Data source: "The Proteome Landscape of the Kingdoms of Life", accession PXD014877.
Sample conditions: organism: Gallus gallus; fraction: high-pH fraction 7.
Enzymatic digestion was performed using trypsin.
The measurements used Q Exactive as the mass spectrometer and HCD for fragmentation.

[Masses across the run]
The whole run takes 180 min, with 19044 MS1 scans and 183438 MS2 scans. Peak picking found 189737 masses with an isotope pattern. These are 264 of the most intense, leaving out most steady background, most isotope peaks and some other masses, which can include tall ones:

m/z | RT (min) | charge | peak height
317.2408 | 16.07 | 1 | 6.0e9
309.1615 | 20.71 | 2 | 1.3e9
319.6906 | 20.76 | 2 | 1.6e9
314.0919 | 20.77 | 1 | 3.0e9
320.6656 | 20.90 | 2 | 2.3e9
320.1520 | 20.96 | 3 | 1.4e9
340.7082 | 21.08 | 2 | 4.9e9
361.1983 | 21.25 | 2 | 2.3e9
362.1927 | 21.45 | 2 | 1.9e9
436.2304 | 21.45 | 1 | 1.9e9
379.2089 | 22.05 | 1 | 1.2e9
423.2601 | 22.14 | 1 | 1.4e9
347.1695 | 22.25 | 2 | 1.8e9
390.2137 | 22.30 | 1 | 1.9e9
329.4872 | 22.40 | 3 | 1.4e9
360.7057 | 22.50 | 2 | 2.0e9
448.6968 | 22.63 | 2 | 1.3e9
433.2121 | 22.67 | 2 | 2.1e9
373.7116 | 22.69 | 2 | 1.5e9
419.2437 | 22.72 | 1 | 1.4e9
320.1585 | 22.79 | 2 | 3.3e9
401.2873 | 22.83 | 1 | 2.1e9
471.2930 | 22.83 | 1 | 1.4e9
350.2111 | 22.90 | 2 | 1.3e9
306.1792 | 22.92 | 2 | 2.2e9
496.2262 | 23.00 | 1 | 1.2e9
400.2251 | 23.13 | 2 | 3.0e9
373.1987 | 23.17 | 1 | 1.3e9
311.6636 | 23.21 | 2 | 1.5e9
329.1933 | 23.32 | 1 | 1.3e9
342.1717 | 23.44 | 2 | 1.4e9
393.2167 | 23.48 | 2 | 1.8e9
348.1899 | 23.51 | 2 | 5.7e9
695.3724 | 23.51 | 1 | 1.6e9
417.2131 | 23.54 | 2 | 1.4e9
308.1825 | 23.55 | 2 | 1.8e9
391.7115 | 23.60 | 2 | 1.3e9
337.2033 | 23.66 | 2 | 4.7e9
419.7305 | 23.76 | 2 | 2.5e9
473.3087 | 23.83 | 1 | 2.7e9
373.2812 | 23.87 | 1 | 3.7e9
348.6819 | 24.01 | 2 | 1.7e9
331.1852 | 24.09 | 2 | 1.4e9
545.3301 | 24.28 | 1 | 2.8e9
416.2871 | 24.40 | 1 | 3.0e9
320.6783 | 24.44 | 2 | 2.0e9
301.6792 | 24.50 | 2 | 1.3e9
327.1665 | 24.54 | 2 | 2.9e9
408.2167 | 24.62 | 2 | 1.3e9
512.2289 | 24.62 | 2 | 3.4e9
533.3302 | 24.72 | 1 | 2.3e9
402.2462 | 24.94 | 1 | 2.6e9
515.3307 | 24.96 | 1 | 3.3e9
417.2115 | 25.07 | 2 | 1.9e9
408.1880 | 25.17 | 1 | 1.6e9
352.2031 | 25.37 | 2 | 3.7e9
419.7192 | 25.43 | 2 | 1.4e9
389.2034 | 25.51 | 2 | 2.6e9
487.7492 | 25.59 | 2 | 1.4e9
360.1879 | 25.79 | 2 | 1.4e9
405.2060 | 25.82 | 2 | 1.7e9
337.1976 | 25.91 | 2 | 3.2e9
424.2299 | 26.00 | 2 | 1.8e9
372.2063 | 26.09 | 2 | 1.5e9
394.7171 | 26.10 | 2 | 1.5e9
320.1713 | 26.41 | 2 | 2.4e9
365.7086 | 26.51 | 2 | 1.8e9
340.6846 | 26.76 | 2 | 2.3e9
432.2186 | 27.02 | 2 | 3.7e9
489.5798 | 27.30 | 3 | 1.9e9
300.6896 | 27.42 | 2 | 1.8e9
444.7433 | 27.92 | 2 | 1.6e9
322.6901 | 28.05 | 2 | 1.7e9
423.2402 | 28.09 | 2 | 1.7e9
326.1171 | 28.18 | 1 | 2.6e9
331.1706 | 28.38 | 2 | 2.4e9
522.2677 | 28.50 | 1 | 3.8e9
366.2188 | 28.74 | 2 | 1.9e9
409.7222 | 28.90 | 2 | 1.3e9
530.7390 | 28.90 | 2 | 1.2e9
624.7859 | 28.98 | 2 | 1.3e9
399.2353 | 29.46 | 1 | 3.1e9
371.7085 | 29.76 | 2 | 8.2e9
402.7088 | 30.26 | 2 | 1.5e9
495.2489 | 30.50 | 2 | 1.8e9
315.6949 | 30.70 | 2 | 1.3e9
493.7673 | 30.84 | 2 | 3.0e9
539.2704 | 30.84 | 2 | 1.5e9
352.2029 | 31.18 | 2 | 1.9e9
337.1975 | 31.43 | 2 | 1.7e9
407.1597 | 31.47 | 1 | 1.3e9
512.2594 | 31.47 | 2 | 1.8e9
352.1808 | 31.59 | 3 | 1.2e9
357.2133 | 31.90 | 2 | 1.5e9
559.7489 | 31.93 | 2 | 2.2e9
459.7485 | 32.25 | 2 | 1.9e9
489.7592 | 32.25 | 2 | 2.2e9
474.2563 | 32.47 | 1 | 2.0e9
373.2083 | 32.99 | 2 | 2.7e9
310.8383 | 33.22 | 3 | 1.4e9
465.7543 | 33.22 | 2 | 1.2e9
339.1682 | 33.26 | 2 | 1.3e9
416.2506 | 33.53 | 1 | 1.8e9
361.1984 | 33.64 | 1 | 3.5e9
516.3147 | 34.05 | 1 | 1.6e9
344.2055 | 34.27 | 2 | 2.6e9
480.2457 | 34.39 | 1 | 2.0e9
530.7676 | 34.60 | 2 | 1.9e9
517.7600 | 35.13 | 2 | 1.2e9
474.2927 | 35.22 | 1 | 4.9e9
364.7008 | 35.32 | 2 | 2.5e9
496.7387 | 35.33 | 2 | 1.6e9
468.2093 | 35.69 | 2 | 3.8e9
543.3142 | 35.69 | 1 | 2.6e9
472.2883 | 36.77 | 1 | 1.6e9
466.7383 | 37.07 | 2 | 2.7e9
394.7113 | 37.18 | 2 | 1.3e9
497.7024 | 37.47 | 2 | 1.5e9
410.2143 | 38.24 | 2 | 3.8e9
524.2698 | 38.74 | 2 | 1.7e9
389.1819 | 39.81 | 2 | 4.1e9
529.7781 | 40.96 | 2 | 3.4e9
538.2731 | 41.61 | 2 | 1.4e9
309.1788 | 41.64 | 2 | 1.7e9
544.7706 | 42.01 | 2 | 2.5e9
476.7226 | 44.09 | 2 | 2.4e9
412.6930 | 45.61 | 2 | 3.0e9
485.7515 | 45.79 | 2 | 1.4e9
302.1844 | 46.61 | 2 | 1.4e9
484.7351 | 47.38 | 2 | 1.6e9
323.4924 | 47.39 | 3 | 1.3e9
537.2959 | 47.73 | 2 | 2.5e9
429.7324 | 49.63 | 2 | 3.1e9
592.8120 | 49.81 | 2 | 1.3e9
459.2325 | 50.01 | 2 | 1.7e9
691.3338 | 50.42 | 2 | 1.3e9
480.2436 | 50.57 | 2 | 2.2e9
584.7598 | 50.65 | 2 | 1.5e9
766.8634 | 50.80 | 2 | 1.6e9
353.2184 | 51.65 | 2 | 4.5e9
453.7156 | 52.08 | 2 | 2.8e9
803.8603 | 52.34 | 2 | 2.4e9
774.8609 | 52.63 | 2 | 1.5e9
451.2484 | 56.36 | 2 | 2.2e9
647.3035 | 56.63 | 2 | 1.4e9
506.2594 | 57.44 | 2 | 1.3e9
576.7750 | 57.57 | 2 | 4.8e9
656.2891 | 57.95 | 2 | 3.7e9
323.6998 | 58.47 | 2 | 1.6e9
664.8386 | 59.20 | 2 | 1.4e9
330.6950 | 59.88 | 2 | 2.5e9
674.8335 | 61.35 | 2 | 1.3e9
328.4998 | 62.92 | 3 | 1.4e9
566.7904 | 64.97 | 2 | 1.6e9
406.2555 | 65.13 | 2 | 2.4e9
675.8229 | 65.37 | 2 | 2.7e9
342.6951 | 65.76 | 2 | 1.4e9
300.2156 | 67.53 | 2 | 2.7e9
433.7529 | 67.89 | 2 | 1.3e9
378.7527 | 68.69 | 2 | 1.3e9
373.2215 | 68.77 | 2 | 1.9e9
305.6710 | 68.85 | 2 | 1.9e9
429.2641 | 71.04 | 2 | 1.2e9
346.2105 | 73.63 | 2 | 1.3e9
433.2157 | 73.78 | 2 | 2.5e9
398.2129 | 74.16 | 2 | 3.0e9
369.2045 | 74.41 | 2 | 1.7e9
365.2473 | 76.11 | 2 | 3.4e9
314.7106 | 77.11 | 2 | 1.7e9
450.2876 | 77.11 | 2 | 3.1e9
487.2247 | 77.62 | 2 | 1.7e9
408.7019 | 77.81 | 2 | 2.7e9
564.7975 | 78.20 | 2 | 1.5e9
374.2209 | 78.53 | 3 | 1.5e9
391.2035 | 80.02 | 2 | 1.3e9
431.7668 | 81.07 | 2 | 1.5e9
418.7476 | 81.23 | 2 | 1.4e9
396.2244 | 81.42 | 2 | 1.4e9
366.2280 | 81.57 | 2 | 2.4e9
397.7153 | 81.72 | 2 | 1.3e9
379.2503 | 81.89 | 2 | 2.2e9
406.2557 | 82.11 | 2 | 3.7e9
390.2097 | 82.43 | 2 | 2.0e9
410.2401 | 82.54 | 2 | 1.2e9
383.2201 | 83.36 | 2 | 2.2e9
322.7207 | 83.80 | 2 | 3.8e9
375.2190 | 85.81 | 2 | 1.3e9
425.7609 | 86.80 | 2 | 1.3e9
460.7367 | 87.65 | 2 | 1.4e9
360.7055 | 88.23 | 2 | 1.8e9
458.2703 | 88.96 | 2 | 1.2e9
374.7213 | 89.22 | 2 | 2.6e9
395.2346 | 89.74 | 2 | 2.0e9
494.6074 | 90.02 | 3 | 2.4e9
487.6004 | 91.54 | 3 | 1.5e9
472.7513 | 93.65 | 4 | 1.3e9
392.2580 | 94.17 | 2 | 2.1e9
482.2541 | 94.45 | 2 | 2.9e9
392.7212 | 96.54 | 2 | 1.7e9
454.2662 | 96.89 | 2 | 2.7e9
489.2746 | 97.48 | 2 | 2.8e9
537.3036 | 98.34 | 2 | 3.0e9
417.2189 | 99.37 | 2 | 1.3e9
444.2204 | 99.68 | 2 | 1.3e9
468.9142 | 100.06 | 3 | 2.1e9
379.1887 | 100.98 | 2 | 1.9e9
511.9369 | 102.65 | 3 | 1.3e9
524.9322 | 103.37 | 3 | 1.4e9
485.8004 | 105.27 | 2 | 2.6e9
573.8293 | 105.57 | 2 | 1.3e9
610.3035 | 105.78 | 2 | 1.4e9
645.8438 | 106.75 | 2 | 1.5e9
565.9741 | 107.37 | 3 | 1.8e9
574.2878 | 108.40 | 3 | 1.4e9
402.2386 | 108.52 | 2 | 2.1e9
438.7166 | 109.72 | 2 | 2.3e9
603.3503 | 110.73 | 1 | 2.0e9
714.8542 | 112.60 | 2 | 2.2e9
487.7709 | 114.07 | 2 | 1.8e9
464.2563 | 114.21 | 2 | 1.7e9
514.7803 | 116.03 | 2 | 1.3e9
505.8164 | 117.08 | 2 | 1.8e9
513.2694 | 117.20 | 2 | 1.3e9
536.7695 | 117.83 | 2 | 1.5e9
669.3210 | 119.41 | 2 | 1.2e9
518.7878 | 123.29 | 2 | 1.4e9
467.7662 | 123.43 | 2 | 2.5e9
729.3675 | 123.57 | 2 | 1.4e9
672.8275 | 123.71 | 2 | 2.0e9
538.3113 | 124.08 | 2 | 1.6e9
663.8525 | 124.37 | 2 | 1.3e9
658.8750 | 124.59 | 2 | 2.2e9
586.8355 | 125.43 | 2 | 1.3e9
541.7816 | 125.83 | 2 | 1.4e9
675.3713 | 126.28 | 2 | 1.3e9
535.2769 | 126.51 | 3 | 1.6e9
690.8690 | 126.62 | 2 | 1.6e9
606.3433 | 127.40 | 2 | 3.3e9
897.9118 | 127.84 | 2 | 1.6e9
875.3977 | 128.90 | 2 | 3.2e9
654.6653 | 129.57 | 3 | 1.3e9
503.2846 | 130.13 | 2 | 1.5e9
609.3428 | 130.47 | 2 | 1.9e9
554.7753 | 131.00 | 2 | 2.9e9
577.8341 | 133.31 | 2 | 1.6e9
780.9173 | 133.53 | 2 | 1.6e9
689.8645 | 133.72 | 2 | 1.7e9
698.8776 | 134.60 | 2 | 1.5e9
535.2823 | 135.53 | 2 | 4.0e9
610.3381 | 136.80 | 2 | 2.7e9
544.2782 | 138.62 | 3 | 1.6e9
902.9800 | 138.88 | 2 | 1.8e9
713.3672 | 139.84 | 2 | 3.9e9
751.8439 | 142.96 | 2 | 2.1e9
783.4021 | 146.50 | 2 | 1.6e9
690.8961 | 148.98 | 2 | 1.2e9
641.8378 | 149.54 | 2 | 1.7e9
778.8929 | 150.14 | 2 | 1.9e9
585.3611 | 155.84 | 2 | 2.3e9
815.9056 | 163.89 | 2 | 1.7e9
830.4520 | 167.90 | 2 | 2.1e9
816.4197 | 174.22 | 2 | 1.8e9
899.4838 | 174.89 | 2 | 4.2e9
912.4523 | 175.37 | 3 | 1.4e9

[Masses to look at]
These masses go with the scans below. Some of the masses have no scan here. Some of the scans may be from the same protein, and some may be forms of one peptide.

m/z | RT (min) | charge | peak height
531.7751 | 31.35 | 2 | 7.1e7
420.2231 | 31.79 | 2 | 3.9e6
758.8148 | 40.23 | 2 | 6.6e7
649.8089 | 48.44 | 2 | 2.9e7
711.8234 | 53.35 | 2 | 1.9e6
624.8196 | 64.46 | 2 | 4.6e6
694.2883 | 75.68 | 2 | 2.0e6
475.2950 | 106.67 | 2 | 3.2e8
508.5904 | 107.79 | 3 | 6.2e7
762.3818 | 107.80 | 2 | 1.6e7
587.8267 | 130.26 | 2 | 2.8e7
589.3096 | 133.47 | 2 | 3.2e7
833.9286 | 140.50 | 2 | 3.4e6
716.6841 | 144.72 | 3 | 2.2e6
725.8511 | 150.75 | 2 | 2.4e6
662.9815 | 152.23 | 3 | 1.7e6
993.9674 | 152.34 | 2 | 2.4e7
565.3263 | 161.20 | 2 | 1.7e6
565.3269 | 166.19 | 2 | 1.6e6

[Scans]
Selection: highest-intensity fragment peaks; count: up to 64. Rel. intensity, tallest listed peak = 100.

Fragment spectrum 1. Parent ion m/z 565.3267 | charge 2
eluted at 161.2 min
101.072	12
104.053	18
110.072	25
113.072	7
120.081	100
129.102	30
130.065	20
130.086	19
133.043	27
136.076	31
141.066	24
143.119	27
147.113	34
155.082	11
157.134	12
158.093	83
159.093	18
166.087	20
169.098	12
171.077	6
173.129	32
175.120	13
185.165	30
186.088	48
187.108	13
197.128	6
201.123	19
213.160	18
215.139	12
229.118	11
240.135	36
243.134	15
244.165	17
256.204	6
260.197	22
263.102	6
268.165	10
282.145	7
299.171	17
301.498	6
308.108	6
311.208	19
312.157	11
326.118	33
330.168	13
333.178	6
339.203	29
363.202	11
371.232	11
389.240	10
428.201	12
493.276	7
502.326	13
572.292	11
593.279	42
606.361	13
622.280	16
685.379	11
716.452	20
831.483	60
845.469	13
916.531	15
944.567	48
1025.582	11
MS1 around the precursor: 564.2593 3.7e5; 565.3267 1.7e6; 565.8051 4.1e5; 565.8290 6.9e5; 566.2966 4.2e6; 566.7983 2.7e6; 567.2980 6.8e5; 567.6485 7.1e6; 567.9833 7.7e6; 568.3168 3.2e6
Ion assignments: 158.093 [a2], 831.483 [y7], 944.567 [y8], 186.088 [b2], 147.113 [y1], 129.102 [y1-18], 260.197 [y2], 716.452 [y6], 130.086 [y1-17], 299.171 [b3], 330.168 [int. LDT], 502.326 [y4], 312.157 [int. LDT-18], 371.232 [y3-18], 389.240 [y3], 282.145 [b3-17]
Rank 1: NALDTLLQ(+0.98)IK
Confidence in the match: 99%

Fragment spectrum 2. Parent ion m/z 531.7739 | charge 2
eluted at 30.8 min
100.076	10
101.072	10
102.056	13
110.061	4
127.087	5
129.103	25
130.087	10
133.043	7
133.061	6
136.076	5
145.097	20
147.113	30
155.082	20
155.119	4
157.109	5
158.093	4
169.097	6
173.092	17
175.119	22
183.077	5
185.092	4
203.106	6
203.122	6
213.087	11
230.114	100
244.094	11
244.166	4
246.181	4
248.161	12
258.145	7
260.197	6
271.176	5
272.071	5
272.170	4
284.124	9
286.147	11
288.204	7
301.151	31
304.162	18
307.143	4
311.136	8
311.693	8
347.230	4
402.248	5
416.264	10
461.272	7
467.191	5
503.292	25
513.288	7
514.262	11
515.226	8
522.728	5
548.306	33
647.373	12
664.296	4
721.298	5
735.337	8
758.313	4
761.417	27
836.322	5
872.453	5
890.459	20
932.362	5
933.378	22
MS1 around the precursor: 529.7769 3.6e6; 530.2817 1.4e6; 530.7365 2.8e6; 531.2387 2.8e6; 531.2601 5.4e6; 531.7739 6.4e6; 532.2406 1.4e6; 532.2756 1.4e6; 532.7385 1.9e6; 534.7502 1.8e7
Ion assignments: 548.306 [y5], 301.151 [int. NVS], 147.113 [y1], 761.417 [y7], 129.103 [y1-18], 145.097 [a2], 890.459 [y8], 155.082 [b2-18], 173.092 [b2], 102.056 [imm(E)], 248.161 [y2], 647.373 [y6], 130.087 [y1-17], 284.124 [b3-18], 461.272 [y4], 872.453 [y8-18], 347.230 [y3]
Rank 1: ATENVSNVTK
Confidence in the match: 99%

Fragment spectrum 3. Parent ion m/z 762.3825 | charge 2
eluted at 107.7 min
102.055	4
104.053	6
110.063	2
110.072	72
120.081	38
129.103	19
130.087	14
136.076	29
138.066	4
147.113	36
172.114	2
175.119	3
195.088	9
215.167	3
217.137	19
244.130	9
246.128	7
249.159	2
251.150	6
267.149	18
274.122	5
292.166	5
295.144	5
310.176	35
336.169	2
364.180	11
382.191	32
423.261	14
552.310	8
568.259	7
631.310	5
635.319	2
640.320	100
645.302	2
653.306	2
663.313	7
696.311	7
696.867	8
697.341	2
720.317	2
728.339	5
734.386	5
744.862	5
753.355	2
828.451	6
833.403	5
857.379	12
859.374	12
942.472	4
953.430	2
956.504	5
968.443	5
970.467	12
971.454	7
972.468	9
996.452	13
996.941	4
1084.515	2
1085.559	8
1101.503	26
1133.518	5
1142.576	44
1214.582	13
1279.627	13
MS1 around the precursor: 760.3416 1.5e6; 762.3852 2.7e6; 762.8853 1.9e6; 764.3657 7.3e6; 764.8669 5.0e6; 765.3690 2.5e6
Ion assignments: 640.320 [y10(2+)], 110.072 [imm(H)], 1142.576 [y9], 147.113 [y1], 310.176 [y2], 382.191 [b3], 136.076 [imm(Y)], 1101.503 [b9], 217.137 [a2], 129.103 [y1-18], 423.261 [y3], 130.087 [y1-17], 1279.627 [y10], 1214.582 [b10], 859.374 [b7], 364.180 [b3-18], 972.468 [b8], 195.088 [int. HG], 552.310 [y4], 1085.559 [y8], 696.867 [y11(2+)], 568.259 [b5], 696.311 [b6], 251.150 [int. LH], 828.451 [y6], 104.053 [imm(M)], 956.504 [y7], 292.166 [y2-18], 631.310 [y10-18(2+)], 102.055 [imm(E)]
Rank 1: MLHGEQYLELYK
Confidence in the match: 99%

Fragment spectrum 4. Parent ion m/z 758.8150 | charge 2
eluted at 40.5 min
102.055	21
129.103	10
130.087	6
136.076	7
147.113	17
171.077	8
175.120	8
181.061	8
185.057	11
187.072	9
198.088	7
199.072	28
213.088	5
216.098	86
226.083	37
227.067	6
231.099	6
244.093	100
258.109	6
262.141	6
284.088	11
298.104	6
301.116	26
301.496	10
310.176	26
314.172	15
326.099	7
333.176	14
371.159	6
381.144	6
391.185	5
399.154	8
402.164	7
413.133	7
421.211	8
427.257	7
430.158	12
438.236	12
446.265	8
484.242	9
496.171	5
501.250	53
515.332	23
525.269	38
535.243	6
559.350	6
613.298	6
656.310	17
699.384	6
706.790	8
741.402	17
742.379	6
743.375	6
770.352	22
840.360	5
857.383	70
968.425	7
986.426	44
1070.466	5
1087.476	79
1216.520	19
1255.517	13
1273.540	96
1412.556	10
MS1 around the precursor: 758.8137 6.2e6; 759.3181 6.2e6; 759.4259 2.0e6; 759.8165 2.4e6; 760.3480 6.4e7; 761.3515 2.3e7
Ion assignments: 244.093 [b2], 1273.540 [y11], 216.098 [a2], 1087.476 [y9], 857.383 [y7], 986.426 [y8], 525.269 [y4], 226.083 [b2-18], 301.116 [b3], 310.176 [y2], 770.352 [y6], 102.055 [imm(E)], 1216.520 [y10], 656.310 [y5], 147.113 [y1], 438.236 [y3], 430.158 [b4], 284.088 [b3-17], 129.103 [y1-18], 187.072 [int. EG], 421.211 [y3-17], 413.133 [b4-17], 968.425 [y8-18], 136.076 [imm(Y)], 402.164 [a4], 231.099 [int. ET], 227.067 [b2-17], 130.087 [y1-17], 840.360 [y7-17], 213.088 [int. ET-18]
Rank 1: NEGETESNMSQYK
Confidence in the match: 99%

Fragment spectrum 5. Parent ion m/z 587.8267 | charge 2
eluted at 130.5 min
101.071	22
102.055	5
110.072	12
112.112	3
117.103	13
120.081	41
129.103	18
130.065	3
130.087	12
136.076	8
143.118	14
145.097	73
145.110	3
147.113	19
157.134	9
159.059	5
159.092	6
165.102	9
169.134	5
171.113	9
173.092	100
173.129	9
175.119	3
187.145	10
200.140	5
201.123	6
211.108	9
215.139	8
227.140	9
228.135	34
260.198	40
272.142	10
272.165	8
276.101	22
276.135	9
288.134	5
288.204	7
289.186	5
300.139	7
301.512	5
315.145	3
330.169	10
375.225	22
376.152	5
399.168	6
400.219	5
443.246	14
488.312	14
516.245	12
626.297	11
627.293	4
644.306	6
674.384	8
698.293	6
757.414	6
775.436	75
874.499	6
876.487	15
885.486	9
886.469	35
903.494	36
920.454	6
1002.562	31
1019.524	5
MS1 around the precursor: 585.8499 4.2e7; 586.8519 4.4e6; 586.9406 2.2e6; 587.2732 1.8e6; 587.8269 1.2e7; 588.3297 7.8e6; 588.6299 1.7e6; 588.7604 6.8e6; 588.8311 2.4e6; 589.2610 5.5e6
Ion assignments: 173.092 [b2], 775.436 [y6], 145.097 [a2], 260.198 [y2], 903.494 [y7], 886.469 [y7-17], 228.135 [int. VQ], 1002.562 [y8], 101.071 [imm(Q)], 375.225 [y3], 147.113 [y1], 129.103 [y1-18], 488.312 [y4], 143.118 [int. AV-28], 443.246 [y7-18(2+)], 516.245 [int. WTID], 130.087 [y1-17], 187.145 [int. TI-28], 330.169 [int. TID], 171.113 [int. AV], 885.486 [y7-18], 215.139 [int. TI], 159.092 [imm(W)], 400.219 [b4], 288.134 [int. WT], 200.140 [int. VQ-28], 315.145 [int. QW]
Rank 1: TAVQWTIDLK
Confidence in the match: 99%

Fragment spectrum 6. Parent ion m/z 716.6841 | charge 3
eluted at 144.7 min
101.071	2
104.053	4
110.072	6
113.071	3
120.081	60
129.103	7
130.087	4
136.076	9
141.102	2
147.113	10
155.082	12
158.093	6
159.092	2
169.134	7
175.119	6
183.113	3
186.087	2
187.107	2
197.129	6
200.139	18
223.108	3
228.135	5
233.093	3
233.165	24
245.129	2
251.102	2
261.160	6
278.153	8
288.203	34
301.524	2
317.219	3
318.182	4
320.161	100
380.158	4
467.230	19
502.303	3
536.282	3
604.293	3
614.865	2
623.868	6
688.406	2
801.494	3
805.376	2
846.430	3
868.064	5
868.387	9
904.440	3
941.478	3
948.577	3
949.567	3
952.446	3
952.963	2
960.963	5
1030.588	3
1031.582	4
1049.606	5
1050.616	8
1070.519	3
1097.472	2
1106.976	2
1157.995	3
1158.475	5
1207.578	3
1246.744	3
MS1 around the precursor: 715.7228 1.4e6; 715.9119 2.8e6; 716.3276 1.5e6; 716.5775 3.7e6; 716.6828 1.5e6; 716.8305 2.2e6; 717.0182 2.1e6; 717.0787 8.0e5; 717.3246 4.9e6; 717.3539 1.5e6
Ion assignments: 200.139 [a2], 147.113 [y1], 136.076 [imm(Y)], 129.103 [y1-18], 110.072 [imm(H)], 228.135 [b2], 960.963 [y17(2+)], 1158.475 [b10-18], 104.053 [imm(M)], 130.087 [y1-17], 846.430 [y15(2+)], 317.219 [y3], 952.446 [y17-17(2+)]
Rank 1: NINDSMYNSHLNISLDGLK
Confidence in the match: 60%
Alternative assignments: other (40%)

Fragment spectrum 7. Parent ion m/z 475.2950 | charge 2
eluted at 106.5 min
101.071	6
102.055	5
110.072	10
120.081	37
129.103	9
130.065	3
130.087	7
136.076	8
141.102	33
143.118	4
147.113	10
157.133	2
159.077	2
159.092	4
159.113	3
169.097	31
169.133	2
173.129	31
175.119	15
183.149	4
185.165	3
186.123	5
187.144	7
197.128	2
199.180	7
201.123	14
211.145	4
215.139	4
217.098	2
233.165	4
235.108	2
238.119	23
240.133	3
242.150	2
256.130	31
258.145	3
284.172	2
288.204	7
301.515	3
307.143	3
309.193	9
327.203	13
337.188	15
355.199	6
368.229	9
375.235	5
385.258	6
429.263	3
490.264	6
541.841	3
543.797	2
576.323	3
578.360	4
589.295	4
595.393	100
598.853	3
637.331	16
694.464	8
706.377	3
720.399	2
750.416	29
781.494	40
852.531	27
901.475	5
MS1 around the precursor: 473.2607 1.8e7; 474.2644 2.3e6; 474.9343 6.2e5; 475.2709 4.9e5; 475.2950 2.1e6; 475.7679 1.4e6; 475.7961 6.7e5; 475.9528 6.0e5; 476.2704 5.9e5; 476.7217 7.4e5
Ion assignments: 595.393 [y5], 781.494 [y7], 141.102 [a2], 169.097 [b2], 256.130 [b3], 852.531 [y8], 238.119 [b3-18], 175.119 [y1], 337.188 [b4-18], 327.203 [a4], 368.229 [y3-17], 694.464 [y6], 288.204 [y2], 385.258 [y3], 355.199 [b4], 211.145 [int. PL], 183.149 [int. PL-28], 258.145 [int. ASV], 240.133 [int. ASV-18], 169.133 [int. VP-28], 197.128 [int. VP], 159.077 [int. AS]
Rank 1: PASVPLPIR
Confidence in the match: 98%

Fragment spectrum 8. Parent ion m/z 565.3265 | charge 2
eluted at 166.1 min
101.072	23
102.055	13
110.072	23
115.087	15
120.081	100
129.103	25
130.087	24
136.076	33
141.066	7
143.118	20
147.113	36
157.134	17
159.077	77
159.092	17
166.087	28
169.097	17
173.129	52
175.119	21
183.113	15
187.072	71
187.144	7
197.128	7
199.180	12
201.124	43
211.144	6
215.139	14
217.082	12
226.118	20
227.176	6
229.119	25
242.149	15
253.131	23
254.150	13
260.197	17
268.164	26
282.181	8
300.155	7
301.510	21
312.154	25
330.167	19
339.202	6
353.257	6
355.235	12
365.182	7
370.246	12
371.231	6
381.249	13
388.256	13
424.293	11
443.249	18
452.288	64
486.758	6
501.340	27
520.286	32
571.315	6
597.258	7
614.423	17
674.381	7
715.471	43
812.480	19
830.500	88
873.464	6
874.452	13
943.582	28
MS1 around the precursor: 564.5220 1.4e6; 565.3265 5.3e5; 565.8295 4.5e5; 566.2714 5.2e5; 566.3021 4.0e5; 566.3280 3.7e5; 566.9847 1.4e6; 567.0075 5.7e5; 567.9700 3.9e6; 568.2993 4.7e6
Ion assignments: 830.500 [y7], 159.077 [a2], 187.072 [b2], 715.471 [y6], 147.113 [y1], 943.582 [y8], 501.340 [y4], 129.103 [y1-18], 312.154 [int. LDT-18], 130.087 [y1-17], 101.072 [imm(Q)], 330.167 [int. LDT], 443.249 [int. LDTL], 260.197 [y2], 614.423 [y5], 388.256 [y3], 355.235 [int. LLQ], 370.246 [y3-18], 300.155 [b3], 371.231 [y3-17]
Rank 1: N(+0.98)ALDTLLQIK
Confidence in the match: 98%

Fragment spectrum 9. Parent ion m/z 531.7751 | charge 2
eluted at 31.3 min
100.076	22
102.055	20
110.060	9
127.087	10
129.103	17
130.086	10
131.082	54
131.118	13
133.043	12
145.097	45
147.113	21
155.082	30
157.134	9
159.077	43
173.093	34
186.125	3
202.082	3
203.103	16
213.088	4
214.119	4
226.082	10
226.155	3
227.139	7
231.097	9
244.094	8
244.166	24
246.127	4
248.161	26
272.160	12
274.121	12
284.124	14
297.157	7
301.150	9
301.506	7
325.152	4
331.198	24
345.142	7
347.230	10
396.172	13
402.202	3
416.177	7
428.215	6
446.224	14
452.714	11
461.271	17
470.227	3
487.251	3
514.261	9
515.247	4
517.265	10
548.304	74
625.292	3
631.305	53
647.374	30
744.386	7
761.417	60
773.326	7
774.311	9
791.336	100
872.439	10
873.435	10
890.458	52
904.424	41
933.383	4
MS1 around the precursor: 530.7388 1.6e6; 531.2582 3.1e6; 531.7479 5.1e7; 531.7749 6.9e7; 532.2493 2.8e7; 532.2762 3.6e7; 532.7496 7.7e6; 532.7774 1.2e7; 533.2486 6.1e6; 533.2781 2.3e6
The same precursor as scan 2. The peaks in common include scan 2's y1, y2, y3, y4, y5, y6, y7 and y8.
Ion assignments: 548.304 [y5], 761.417 [y7], 890.458 [y8], 145.097 [a2], 173.093 [b2], 647.374 [y6], 155.082 [b2-18], 248.161 [y2], 147.113 [y1], 102.055 [imm(E)], 129.103 [y1-18], 461.271 [y4], 203.103 [int. TE-28], 284.124 [b3-18], 873.435 [y8-17], 347.230 [y3], 130.086 [y1-17], 226.082 [int. EN-18], 231.097 [int. TE], 301.150 [int. NVS], 244.094 [int. EN], 744.386 [y7-17], 416.177 [b4], 345.142 [int. TEN], 213.088 [int. TE-18], 214.119 [int. NV], 515.247 [b5], 202.082 [int. SN], 402.202 [int. SNVT], 186.125 [int. NV-28], 487.251 [y9-18(2+)]
Rank 1: ATENVSNVTK
Confidence in the match: 99%

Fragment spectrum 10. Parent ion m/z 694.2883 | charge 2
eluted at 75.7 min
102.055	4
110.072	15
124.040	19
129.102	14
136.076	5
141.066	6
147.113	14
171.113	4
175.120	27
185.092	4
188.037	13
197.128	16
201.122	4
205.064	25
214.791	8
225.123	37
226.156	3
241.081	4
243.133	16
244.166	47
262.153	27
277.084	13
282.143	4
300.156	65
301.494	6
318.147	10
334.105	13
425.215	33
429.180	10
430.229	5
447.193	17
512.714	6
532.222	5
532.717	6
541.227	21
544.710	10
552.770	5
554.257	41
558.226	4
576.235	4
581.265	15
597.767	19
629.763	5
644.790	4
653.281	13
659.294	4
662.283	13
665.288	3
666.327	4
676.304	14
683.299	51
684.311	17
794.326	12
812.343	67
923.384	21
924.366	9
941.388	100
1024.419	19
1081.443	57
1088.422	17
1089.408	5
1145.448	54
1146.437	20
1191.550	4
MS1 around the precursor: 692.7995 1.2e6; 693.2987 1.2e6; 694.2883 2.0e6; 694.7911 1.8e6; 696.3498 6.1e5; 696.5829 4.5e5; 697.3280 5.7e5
Ion assignments: 941.388 [y7], 812.343 [y6], 300.156 [b3], 1081.443 [y9-64], 1145.448 [y9], 683.299 [y5], 554.257 [y4], 225.123 [b2-18], 425.215 [y3], 262.153 [y2], 175.120 [y1], 205.064 [int. GM(+15.99)], 923.384 [y7-18], 1024.419 [y8-64], 597.767 [y10-64(2+)], 447.193 [b4], 1088.422 [y8], 243.133 [b2], 277.084 [int. M(+15.99)E], 334.105 [int. GM(+15.99)E], 794.326 [y6-18], 318.147 [int. LGM(+15.99)], 544.710 [y8(2+)], 429.180 [b4-18], 924.366 [y7-17], 512.714 [y8-64(2+)], 629.763 [y10(2+)], 136.076 [imm(Y)], 558.226 [b5-18], 282.143 [b3-18], 171.113 [int. LG], 576.235 [b5], 102.055 [a1], 665.288 [y5-18]
Rank 1: (+42.01)-SLGM(+15.99)EEEEYSR
Confidence in the match: 99%

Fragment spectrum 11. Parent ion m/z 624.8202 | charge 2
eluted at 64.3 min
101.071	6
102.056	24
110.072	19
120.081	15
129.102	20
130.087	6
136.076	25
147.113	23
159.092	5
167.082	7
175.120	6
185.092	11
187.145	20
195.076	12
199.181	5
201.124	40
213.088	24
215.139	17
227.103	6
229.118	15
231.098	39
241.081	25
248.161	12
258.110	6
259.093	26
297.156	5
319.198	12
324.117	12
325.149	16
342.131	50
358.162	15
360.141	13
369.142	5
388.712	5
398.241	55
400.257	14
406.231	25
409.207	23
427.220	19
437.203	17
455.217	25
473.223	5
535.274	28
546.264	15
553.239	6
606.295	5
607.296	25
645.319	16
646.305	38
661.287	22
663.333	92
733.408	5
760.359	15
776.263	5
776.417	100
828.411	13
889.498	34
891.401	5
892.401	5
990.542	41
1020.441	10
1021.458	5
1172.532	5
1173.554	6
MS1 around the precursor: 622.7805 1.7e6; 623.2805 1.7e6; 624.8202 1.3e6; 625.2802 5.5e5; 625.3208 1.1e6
Ion assignments: 776.417 [y7], 663.333 [y6], 342.131 [b3-18], 990.542 [y9], 231.098 [a2], 646.305 [y6-17], 889.498 [y8], 535.274 [y5], 259.093 [b2], 455.217 [b4-18], 406.231 [y4], 241.081 [b2-18], 102.056 [a1], 147.113 [y1], 187.145 [int. TL-28], 129.102 [y1-18], 215.139 [int. TL], 645.319 [y6-18], 360.141 [b3], 319.198 [y3], 248.161 [y2], 258.110 [int. QE], 130.087 [y1-17], 101.071 [imm(Q)], 388.712 [y7(2+)], 473.223 [b4]
Rank 1: EETLIQESATK
Confidence in the match: 95%

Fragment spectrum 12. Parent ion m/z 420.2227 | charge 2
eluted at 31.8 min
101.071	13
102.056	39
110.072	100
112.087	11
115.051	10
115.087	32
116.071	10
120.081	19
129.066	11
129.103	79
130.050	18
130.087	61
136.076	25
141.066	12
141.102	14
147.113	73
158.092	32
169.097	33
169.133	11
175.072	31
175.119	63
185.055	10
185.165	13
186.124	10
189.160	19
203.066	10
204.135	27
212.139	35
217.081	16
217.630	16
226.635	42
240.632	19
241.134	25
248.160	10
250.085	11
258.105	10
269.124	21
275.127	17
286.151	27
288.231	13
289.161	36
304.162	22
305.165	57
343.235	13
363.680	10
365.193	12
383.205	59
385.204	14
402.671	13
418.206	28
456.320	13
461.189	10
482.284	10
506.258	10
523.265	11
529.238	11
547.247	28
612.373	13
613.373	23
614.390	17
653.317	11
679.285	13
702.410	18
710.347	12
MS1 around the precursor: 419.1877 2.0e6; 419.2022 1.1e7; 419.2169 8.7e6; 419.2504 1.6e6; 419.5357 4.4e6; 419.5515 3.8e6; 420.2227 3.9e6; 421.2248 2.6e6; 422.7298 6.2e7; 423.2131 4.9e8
Ion assignments: none made
Rank 1: not identified

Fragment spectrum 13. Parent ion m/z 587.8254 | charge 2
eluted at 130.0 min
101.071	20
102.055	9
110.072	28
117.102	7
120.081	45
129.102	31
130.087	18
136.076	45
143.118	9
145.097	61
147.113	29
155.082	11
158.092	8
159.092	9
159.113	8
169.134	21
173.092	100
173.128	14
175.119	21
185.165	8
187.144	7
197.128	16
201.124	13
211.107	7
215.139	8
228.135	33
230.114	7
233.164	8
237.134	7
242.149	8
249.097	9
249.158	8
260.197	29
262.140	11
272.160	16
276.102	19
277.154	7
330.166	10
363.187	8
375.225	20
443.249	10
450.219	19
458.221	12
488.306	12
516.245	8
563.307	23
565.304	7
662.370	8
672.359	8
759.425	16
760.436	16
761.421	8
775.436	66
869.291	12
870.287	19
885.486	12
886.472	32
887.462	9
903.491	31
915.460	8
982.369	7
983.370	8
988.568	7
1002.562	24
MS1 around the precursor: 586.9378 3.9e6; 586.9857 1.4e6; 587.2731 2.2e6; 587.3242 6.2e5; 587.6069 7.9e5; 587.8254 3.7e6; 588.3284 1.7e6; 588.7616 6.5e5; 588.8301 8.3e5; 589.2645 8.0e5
Same precursor as scan 5. Recurring here: scan 5's b2, y1, y2, y3, y4, y6, y7 and y8.
Ion assignments: 173.092 [b2], 775.436 [y6], 145.097 [a2], 228.135 [int. VQ], 886.472 [y7-17], 129.102 [y1-18], 903.491 [y7], 260.197 [y2], 147.113 [y1], 1002.562 [y8], 101.071 [imm(Q)], 375.225 [y3], 130.087 [y1-17], 272.160 [b3], 197.128 [int. TI-18], 885.486 [y7-18], 488.306 [y4], 155.082 [b2-18], 443.249 [y7-18(2+)], 330.166 [int. TID], 887.462 [a8], 159.092 [imm(W)], 915.460 [b8], 516.245 [int. WTID], 215.139 [int. TI], 187.144 [int. TI-28]
Rank 1: TAVQWTIDLK
Confidence in the match: 99%

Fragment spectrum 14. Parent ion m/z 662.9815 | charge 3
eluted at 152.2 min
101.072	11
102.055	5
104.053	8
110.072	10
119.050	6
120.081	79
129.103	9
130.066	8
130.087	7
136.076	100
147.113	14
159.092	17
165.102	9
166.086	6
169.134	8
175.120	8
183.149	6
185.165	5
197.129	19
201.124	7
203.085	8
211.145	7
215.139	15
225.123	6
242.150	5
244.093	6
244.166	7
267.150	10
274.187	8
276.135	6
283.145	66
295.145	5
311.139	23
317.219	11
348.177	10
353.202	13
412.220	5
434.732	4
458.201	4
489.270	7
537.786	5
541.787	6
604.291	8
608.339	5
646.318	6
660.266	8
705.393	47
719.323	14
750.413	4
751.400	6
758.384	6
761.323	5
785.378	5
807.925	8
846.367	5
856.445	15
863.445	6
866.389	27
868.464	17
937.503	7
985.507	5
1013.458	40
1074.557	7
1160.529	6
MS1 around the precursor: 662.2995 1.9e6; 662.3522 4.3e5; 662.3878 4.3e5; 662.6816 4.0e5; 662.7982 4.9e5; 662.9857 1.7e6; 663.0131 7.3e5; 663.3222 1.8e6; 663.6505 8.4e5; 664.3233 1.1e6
Ion assignments: 136.076 [imm(Y)], 120.081 [imm(F)], 705.393 [y7], 868.464 [y8], 159.092 [imm(W)], 147.113 [y1], 353.202 [y7(2+)], 101.072 [imm(Q)], 129.103 [y1-18], 203.085 [b2], 104.053 [imm(M)], 660.266 [b6], 130.087 [y1-17], 608.339 [y6], 412.220 [int. PTAAA], 434.732 [y8(2+)]
Rank 1: MAVDQDWSSVYPTAAAFK
Confidence in the match: 90%

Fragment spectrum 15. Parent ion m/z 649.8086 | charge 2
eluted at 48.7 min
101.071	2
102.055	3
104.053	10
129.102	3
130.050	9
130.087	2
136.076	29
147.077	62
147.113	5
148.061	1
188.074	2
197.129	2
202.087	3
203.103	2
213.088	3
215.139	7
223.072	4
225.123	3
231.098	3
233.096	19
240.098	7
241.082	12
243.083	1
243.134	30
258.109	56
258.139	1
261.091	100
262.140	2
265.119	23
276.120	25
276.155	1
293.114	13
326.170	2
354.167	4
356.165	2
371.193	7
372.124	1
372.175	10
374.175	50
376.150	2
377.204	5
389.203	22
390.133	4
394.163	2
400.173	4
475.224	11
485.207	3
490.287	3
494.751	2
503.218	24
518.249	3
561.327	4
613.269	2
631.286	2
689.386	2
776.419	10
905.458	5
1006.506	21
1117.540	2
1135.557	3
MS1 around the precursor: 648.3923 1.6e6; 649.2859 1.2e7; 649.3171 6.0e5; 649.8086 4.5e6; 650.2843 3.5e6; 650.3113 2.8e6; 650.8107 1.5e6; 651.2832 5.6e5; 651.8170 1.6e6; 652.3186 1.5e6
Ion assignments: 136.076 [imm(Y)], 265.119 [a2], 1006.506 [y9], 293.114 [b2], 776.419 [y7], 905.458 [y8], 377.204 [y3], 147.113 [y1], 561.327 [y5], 102.055 [imm(E)], 490.287 [y4], 129.102 [y1-18], 1135.557 [y10], 494.751 [y9-18(2+)], 689.386 [y6], 101.071 [imm(Q)], 130.087 [y1-17], 394.163 [b3], 1117.540 [y10-18], 376.150 [b3-18], 276.155 [y2]
Rank 1: YETESQALTEK
Confidence in the match: 99%

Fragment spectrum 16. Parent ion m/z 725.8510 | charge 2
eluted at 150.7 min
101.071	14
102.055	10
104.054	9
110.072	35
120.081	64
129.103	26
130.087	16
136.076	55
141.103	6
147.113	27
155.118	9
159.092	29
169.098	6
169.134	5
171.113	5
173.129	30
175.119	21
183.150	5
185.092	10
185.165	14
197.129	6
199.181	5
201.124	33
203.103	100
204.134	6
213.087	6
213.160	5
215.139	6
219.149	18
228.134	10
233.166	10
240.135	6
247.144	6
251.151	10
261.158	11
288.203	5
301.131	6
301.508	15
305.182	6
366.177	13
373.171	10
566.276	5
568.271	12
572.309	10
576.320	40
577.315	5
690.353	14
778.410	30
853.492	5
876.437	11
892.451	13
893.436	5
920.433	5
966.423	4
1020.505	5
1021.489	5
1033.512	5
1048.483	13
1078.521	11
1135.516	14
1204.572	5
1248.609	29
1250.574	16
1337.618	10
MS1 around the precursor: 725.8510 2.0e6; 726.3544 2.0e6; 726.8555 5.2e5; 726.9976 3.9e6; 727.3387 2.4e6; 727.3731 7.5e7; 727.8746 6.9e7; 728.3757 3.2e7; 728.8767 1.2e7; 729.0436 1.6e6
Ion assignments: 203.103 [y2], 110.072 [imm(H)], 201.124 [b2], 778.410 [y7], 173.129 [a2], 159.092 [imm(W)], 1248.609 [b11], 1250.574 [y11], 892.451 [y8], 366.177 [int. HLD], 568.271 [y5], 1078.521 [y9], 185.092 [y2-18], 1337.618 [y12], 373.171 [b4], 240.135 [b3-18], 1020.505 [b9]
Rank 1: LSGDWNPLHLDPS
Confidence in the match: 98%

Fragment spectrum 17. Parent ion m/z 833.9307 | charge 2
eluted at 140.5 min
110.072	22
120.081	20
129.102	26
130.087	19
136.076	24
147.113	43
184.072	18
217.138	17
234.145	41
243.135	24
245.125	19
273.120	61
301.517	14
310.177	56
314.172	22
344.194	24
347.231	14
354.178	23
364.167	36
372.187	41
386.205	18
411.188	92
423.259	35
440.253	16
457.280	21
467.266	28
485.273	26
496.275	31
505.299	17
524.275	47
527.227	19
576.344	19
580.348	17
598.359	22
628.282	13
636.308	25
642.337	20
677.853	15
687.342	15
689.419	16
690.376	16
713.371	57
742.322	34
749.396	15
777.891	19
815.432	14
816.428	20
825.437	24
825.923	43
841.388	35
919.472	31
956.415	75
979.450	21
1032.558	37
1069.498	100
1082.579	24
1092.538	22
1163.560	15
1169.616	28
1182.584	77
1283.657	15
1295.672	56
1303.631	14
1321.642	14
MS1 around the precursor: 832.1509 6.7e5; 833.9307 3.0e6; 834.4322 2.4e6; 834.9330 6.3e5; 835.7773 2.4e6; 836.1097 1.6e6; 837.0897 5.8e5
Ion assignments: 1069.498 [y9], 1182.584 [y10], 956.415 [y8], 273.120 [b4], 1295.672 [y11], 147.113 [y1], 372.187 [b5], 364.167 [y3], 841.388 [y7], 742.322 [y6], 467.266 [b6-18], 485.273 [b6], 129.102 [y1-18], 136.076 [imm(Y)], 344.194 [a5], 354.178 [b5-18], 598.359 [b7], 457.280 [a6], 130.087 [y1-17], 527.227 [y4], 245.125 [a4], 184.072 [b3-18], 580.348 [b7-18], 628.282 [y5]
Rank 1: GSGAVLLIDVNTYC(+57.02)GK
Confidence in the match: 99%

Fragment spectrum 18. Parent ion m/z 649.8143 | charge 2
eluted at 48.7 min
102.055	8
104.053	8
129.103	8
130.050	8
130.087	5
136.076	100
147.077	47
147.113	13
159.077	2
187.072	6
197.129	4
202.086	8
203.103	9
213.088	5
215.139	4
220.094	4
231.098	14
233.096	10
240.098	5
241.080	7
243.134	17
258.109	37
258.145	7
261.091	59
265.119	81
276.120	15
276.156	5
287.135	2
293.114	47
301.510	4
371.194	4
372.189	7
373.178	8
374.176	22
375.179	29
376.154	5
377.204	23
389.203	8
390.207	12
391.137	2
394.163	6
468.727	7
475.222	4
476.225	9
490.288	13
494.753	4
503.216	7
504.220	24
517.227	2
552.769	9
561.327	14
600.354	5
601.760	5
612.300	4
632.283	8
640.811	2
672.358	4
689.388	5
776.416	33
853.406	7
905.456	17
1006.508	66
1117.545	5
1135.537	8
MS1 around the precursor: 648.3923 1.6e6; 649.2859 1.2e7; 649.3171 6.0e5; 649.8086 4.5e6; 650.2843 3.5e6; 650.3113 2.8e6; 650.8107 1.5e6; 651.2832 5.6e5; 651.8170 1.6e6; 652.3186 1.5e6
Same precursor as scan 15 and at about the same time. Shared peaks include that scan's y2, y3, y4, y5, y6, y7, y8 and y9.
Ion assignments: 136.076 [imm(Y)], 265.119 [a2], 1006.508 [y9], 293.114 [b2], 776.416 [y7], 377.204 [y3], 905.456 [y8], 561.327 [y5], 231.098 [int. ET], 490.288 [y4], 147.113 [y1], 203.103 [int. ET-28], 129.103 [y1-18], 102.055 [imm(E)], 258.145 [y2-18], 394.163 [b3], 130.087 [y1-17], 689.388 [y6], 376.154 [b3-18], 1117.545 [y10-18], 276.156 [y2], 213.088 [int. ET-18], 672.358 [y6-17], 197.129 [int. LT-18], 494.753 [y9-18(2+)], 215.139 [int. LT], 640.811 [precursor-18(2+)], 287.135 [int. SQA]
Rank 1: YETESQALTEK
Confidence in the match: 90%

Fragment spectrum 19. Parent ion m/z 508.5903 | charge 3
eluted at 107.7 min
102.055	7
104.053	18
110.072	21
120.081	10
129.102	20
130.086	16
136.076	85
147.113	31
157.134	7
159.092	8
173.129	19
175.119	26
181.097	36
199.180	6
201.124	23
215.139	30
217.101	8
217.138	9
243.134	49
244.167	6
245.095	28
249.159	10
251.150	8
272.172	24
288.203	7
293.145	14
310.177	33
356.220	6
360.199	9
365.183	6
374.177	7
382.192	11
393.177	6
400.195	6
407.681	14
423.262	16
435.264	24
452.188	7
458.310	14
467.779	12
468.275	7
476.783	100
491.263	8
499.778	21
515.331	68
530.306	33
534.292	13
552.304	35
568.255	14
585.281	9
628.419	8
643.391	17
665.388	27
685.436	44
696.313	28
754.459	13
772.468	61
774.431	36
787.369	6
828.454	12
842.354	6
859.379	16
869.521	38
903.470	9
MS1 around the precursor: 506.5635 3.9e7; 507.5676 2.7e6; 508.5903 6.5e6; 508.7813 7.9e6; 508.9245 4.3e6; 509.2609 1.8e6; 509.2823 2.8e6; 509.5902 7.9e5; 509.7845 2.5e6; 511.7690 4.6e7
Same neutral mass as scan 3, in a different charge state and at about the same time. The peaks in common include scan 3's b5, b6, b7, y1, y2, y3, y4 and y6.
Ion assignments: 136.076 [imm(Y)], 552.304 [y4], 310.177 [y2], 147.113 [y1], 696.313 [b6], 665.388 [y5], 110.072 [imm(H)], 129.102 [y1-18], 104.053 [imm(M)], 423.262 [y3], 130.086 [y1-17], 859.379 [b7], 568.255 [b5], 534.292 [y4-18], 828.454 [y6], 382.192 [b3], 217.138 [a2], 102.055 [imm(E)], 452.188 [int. HGEQ], 842.354 [b7-17], 356.220 [int. LEL]
Rank 1: MLHGEQYLELYK
Confidence in the match: 99%

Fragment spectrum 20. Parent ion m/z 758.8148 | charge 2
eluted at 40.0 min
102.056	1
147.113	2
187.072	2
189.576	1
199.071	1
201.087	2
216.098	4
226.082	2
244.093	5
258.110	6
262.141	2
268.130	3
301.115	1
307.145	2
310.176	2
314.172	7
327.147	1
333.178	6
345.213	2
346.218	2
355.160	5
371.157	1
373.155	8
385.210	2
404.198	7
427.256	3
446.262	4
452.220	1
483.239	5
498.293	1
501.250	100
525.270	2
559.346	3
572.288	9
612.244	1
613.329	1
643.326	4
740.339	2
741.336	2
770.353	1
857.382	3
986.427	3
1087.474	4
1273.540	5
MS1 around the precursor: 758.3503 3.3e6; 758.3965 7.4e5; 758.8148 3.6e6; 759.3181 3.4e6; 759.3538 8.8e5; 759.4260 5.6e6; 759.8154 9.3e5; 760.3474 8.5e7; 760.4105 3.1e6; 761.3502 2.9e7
The same precursor as scan 4. The peaks in common include scan 4's y1, y2, y4, y6, y7, y8, y9 and y11.
Ion assignments: 244.093 [b2], 1273.540 [y11], 216.098 [a2], 1087.474 [y9], 857.382 [y7], 986.427 [y8], 226.082 [b2-18], 525.270 [y4], 147.113 [y1], 310.176 [y2], 102.056 [imm(E)], 301.115 [b3], 770.353 [y6]
Rank 1: NEGETESNMSQYK
Confidence in the match: 90%

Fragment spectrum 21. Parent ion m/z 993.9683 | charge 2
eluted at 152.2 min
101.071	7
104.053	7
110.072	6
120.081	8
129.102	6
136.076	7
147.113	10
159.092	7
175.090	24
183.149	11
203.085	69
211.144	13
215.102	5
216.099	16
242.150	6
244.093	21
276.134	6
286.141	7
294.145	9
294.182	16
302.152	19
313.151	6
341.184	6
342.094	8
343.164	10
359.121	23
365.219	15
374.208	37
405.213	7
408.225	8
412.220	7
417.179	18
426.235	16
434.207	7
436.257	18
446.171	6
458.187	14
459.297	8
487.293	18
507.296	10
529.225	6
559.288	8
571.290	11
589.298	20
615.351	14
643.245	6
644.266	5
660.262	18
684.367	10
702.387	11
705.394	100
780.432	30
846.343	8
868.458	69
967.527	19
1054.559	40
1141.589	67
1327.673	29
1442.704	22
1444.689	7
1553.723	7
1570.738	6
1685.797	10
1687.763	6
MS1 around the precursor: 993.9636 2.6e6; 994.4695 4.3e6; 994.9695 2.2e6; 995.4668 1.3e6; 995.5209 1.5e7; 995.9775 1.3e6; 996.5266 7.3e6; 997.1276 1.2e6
Same neutral mass as scan 14, at another charge and at about the same time. The peaks in common include that scan's b2, b6, y1, y7 and y8.
Ion assignments: 705.394 [y7], 868.458 [y8], 203.085 [b2], 1141.589 [y11], 1054.559 [y10], 1327.673 [y12], 175.090 [a2], 359.121 [int. DQD], 1442.704 [y13], 244.093 [int. DQ], 302.152 [b3], 967.527 [y9], 417.179 [b4], 436.257 [y4], 660.262 [b6], 216.099 [int. DQ-28], 294.182 [y2], 365.219 [y3], 458.187 [int. VDQD], 147.113 [y1], 343.164 [int. VDQ], 1685.797 [y15], 507.296 [y5], 846.343 [b7], 120.081 [imm(F)], 559.288 [int. PTAAAF], 104.053 [imm(M)], 412.220 [int. PTAAA], 101.071 [imm(Q)], 136.076 [imm(Y)], 286.141 [int. AVD], 1553.723 [y14-17], 159.092 [imm(W)], 643.245 [b6-17], 129.102 [y1-18], 341.184 [int. PTAA], 215.102 [int. VD]
Rank 1: MAVDQDWSSVYPTAAAFK
Confidence in the match: 99%

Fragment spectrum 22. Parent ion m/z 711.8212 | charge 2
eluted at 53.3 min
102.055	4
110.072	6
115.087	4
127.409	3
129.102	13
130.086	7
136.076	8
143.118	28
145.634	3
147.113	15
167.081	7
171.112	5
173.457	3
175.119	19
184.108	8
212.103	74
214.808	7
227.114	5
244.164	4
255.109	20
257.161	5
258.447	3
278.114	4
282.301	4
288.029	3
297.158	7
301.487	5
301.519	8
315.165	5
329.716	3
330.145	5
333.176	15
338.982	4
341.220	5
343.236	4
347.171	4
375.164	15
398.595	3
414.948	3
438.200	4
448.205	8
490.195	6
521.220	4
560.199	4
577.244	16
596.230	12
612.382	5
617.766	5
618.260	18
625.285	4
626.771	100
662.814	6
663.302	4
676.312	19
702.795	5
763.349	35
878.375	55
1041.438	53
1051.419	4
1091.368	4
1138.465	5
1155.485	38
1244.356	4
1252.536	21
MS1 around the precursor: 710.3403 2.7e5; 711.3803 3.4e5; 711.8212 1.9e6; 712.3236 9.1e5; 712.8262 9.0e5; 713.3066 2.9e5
Ion assignments: 626.771 [y11(2+)], 212.103 [int. PN], 878.375 [y8], 1041.438 [y9], 1155.485 [y10], 763.349 [y7], 143.118 [a2], 1252.536 [y11], 676.312 [y6], 618.260 [y11-17(2+)], 577.244 [y5], 333.176 [y3], 147.113 [y1], 375.164 [int. PNY], 129.102 [y1-18], 184.108 [int. PN-28], 448.205 [y4], 136.076 [imm(Y)], 130.086 [y1-17], 490.195 [int. PNYD], 617.766 [y11-18(2+)], 315.165 [y3-18], 1138.465 [y10-17], 171.112 [b2], 330.145 [y6-17(2+)], 278.114 [int. NY], 102.055 [imm(E)], 521.220 [y9(2+)]
Rank 1: AVPNYDSVEDGEK
Confidence in the match: 99%

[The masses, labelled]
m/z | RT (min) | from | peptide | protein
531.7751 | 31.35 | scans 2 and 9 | ATENVSNVTK | MRPS35
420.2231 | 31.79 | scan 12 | unknown | -
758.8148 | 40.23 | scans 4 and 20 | NEGETESNMSQYK | MRPS35
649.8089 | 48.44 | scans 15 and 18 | YETESQALTEK | BICD2
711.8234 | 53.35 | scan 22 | AVPNYDSVEDGEK | HSD17B4
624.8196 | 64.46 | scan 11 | EETLIQESATK | BICD2
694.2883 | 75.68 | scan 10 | (+42.01)-SLGM(+15.99)EEEEYSR | BICD2
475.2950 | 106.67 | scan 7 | PASVPLPIR | MRPS35
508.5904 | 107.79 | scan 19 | MLHGEQYLELYK | HSD17B4
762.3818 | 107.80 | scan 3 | MLHGEQYLELYK | HSD17B4
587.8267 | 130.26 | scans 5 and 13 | TAVQWTIDLK | HSD17B4
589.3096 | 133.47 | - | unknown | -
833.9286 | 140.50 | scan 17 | GSGAVLLIDVNTYC(+57.02)GK | HSD17B4
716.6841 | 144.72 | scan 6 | NINDSMYNSHLNISLDGLK (uncertain) | BICD2, if the peptide is right
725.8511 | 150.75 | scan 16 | LSGDWNPLHLDPS | HSD17B4
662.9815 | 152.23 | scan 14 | MAVDQDWSSVYPTAAAFK | MRPS35
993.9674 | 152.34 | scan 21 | MAVDQDWSSVYPTAAAFK | MRPS35
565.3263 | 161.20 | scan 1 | NALDTLLQ(+0.98)IK | MRPS35
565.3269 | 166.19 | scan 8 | N(+0.98)ALDTLLQIK | MRPS35

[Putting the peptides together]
- Scans 1, 2, 4, 7, 8, 9, 14, 20 and 21: 5 peptides of Mitochondrial ribosomal protein S35 (MRPS35, A0A1D5P7Q3). These scans cover residues 123-149, 324-343 and 364-376 of its 389 residues.
- Scans 3, 5, 13, 16, 17, 19 and 22: 5 peptides of Peroxisomal multifunctional enzyme type 2 (HSD17B4, O42484). These scans cover residues 69-81, 404-415, 436-451, 507-519 and 659-668 of its 735 residues.
- Scans 10, 11, 15 and 18: 3 peptides of BICD cargo adaptor 2 (BICD2, E1C2N3). These scans cover residues 2-12, 100-110 and 473-483 of its 829 residues. Scan 6 may belong here too.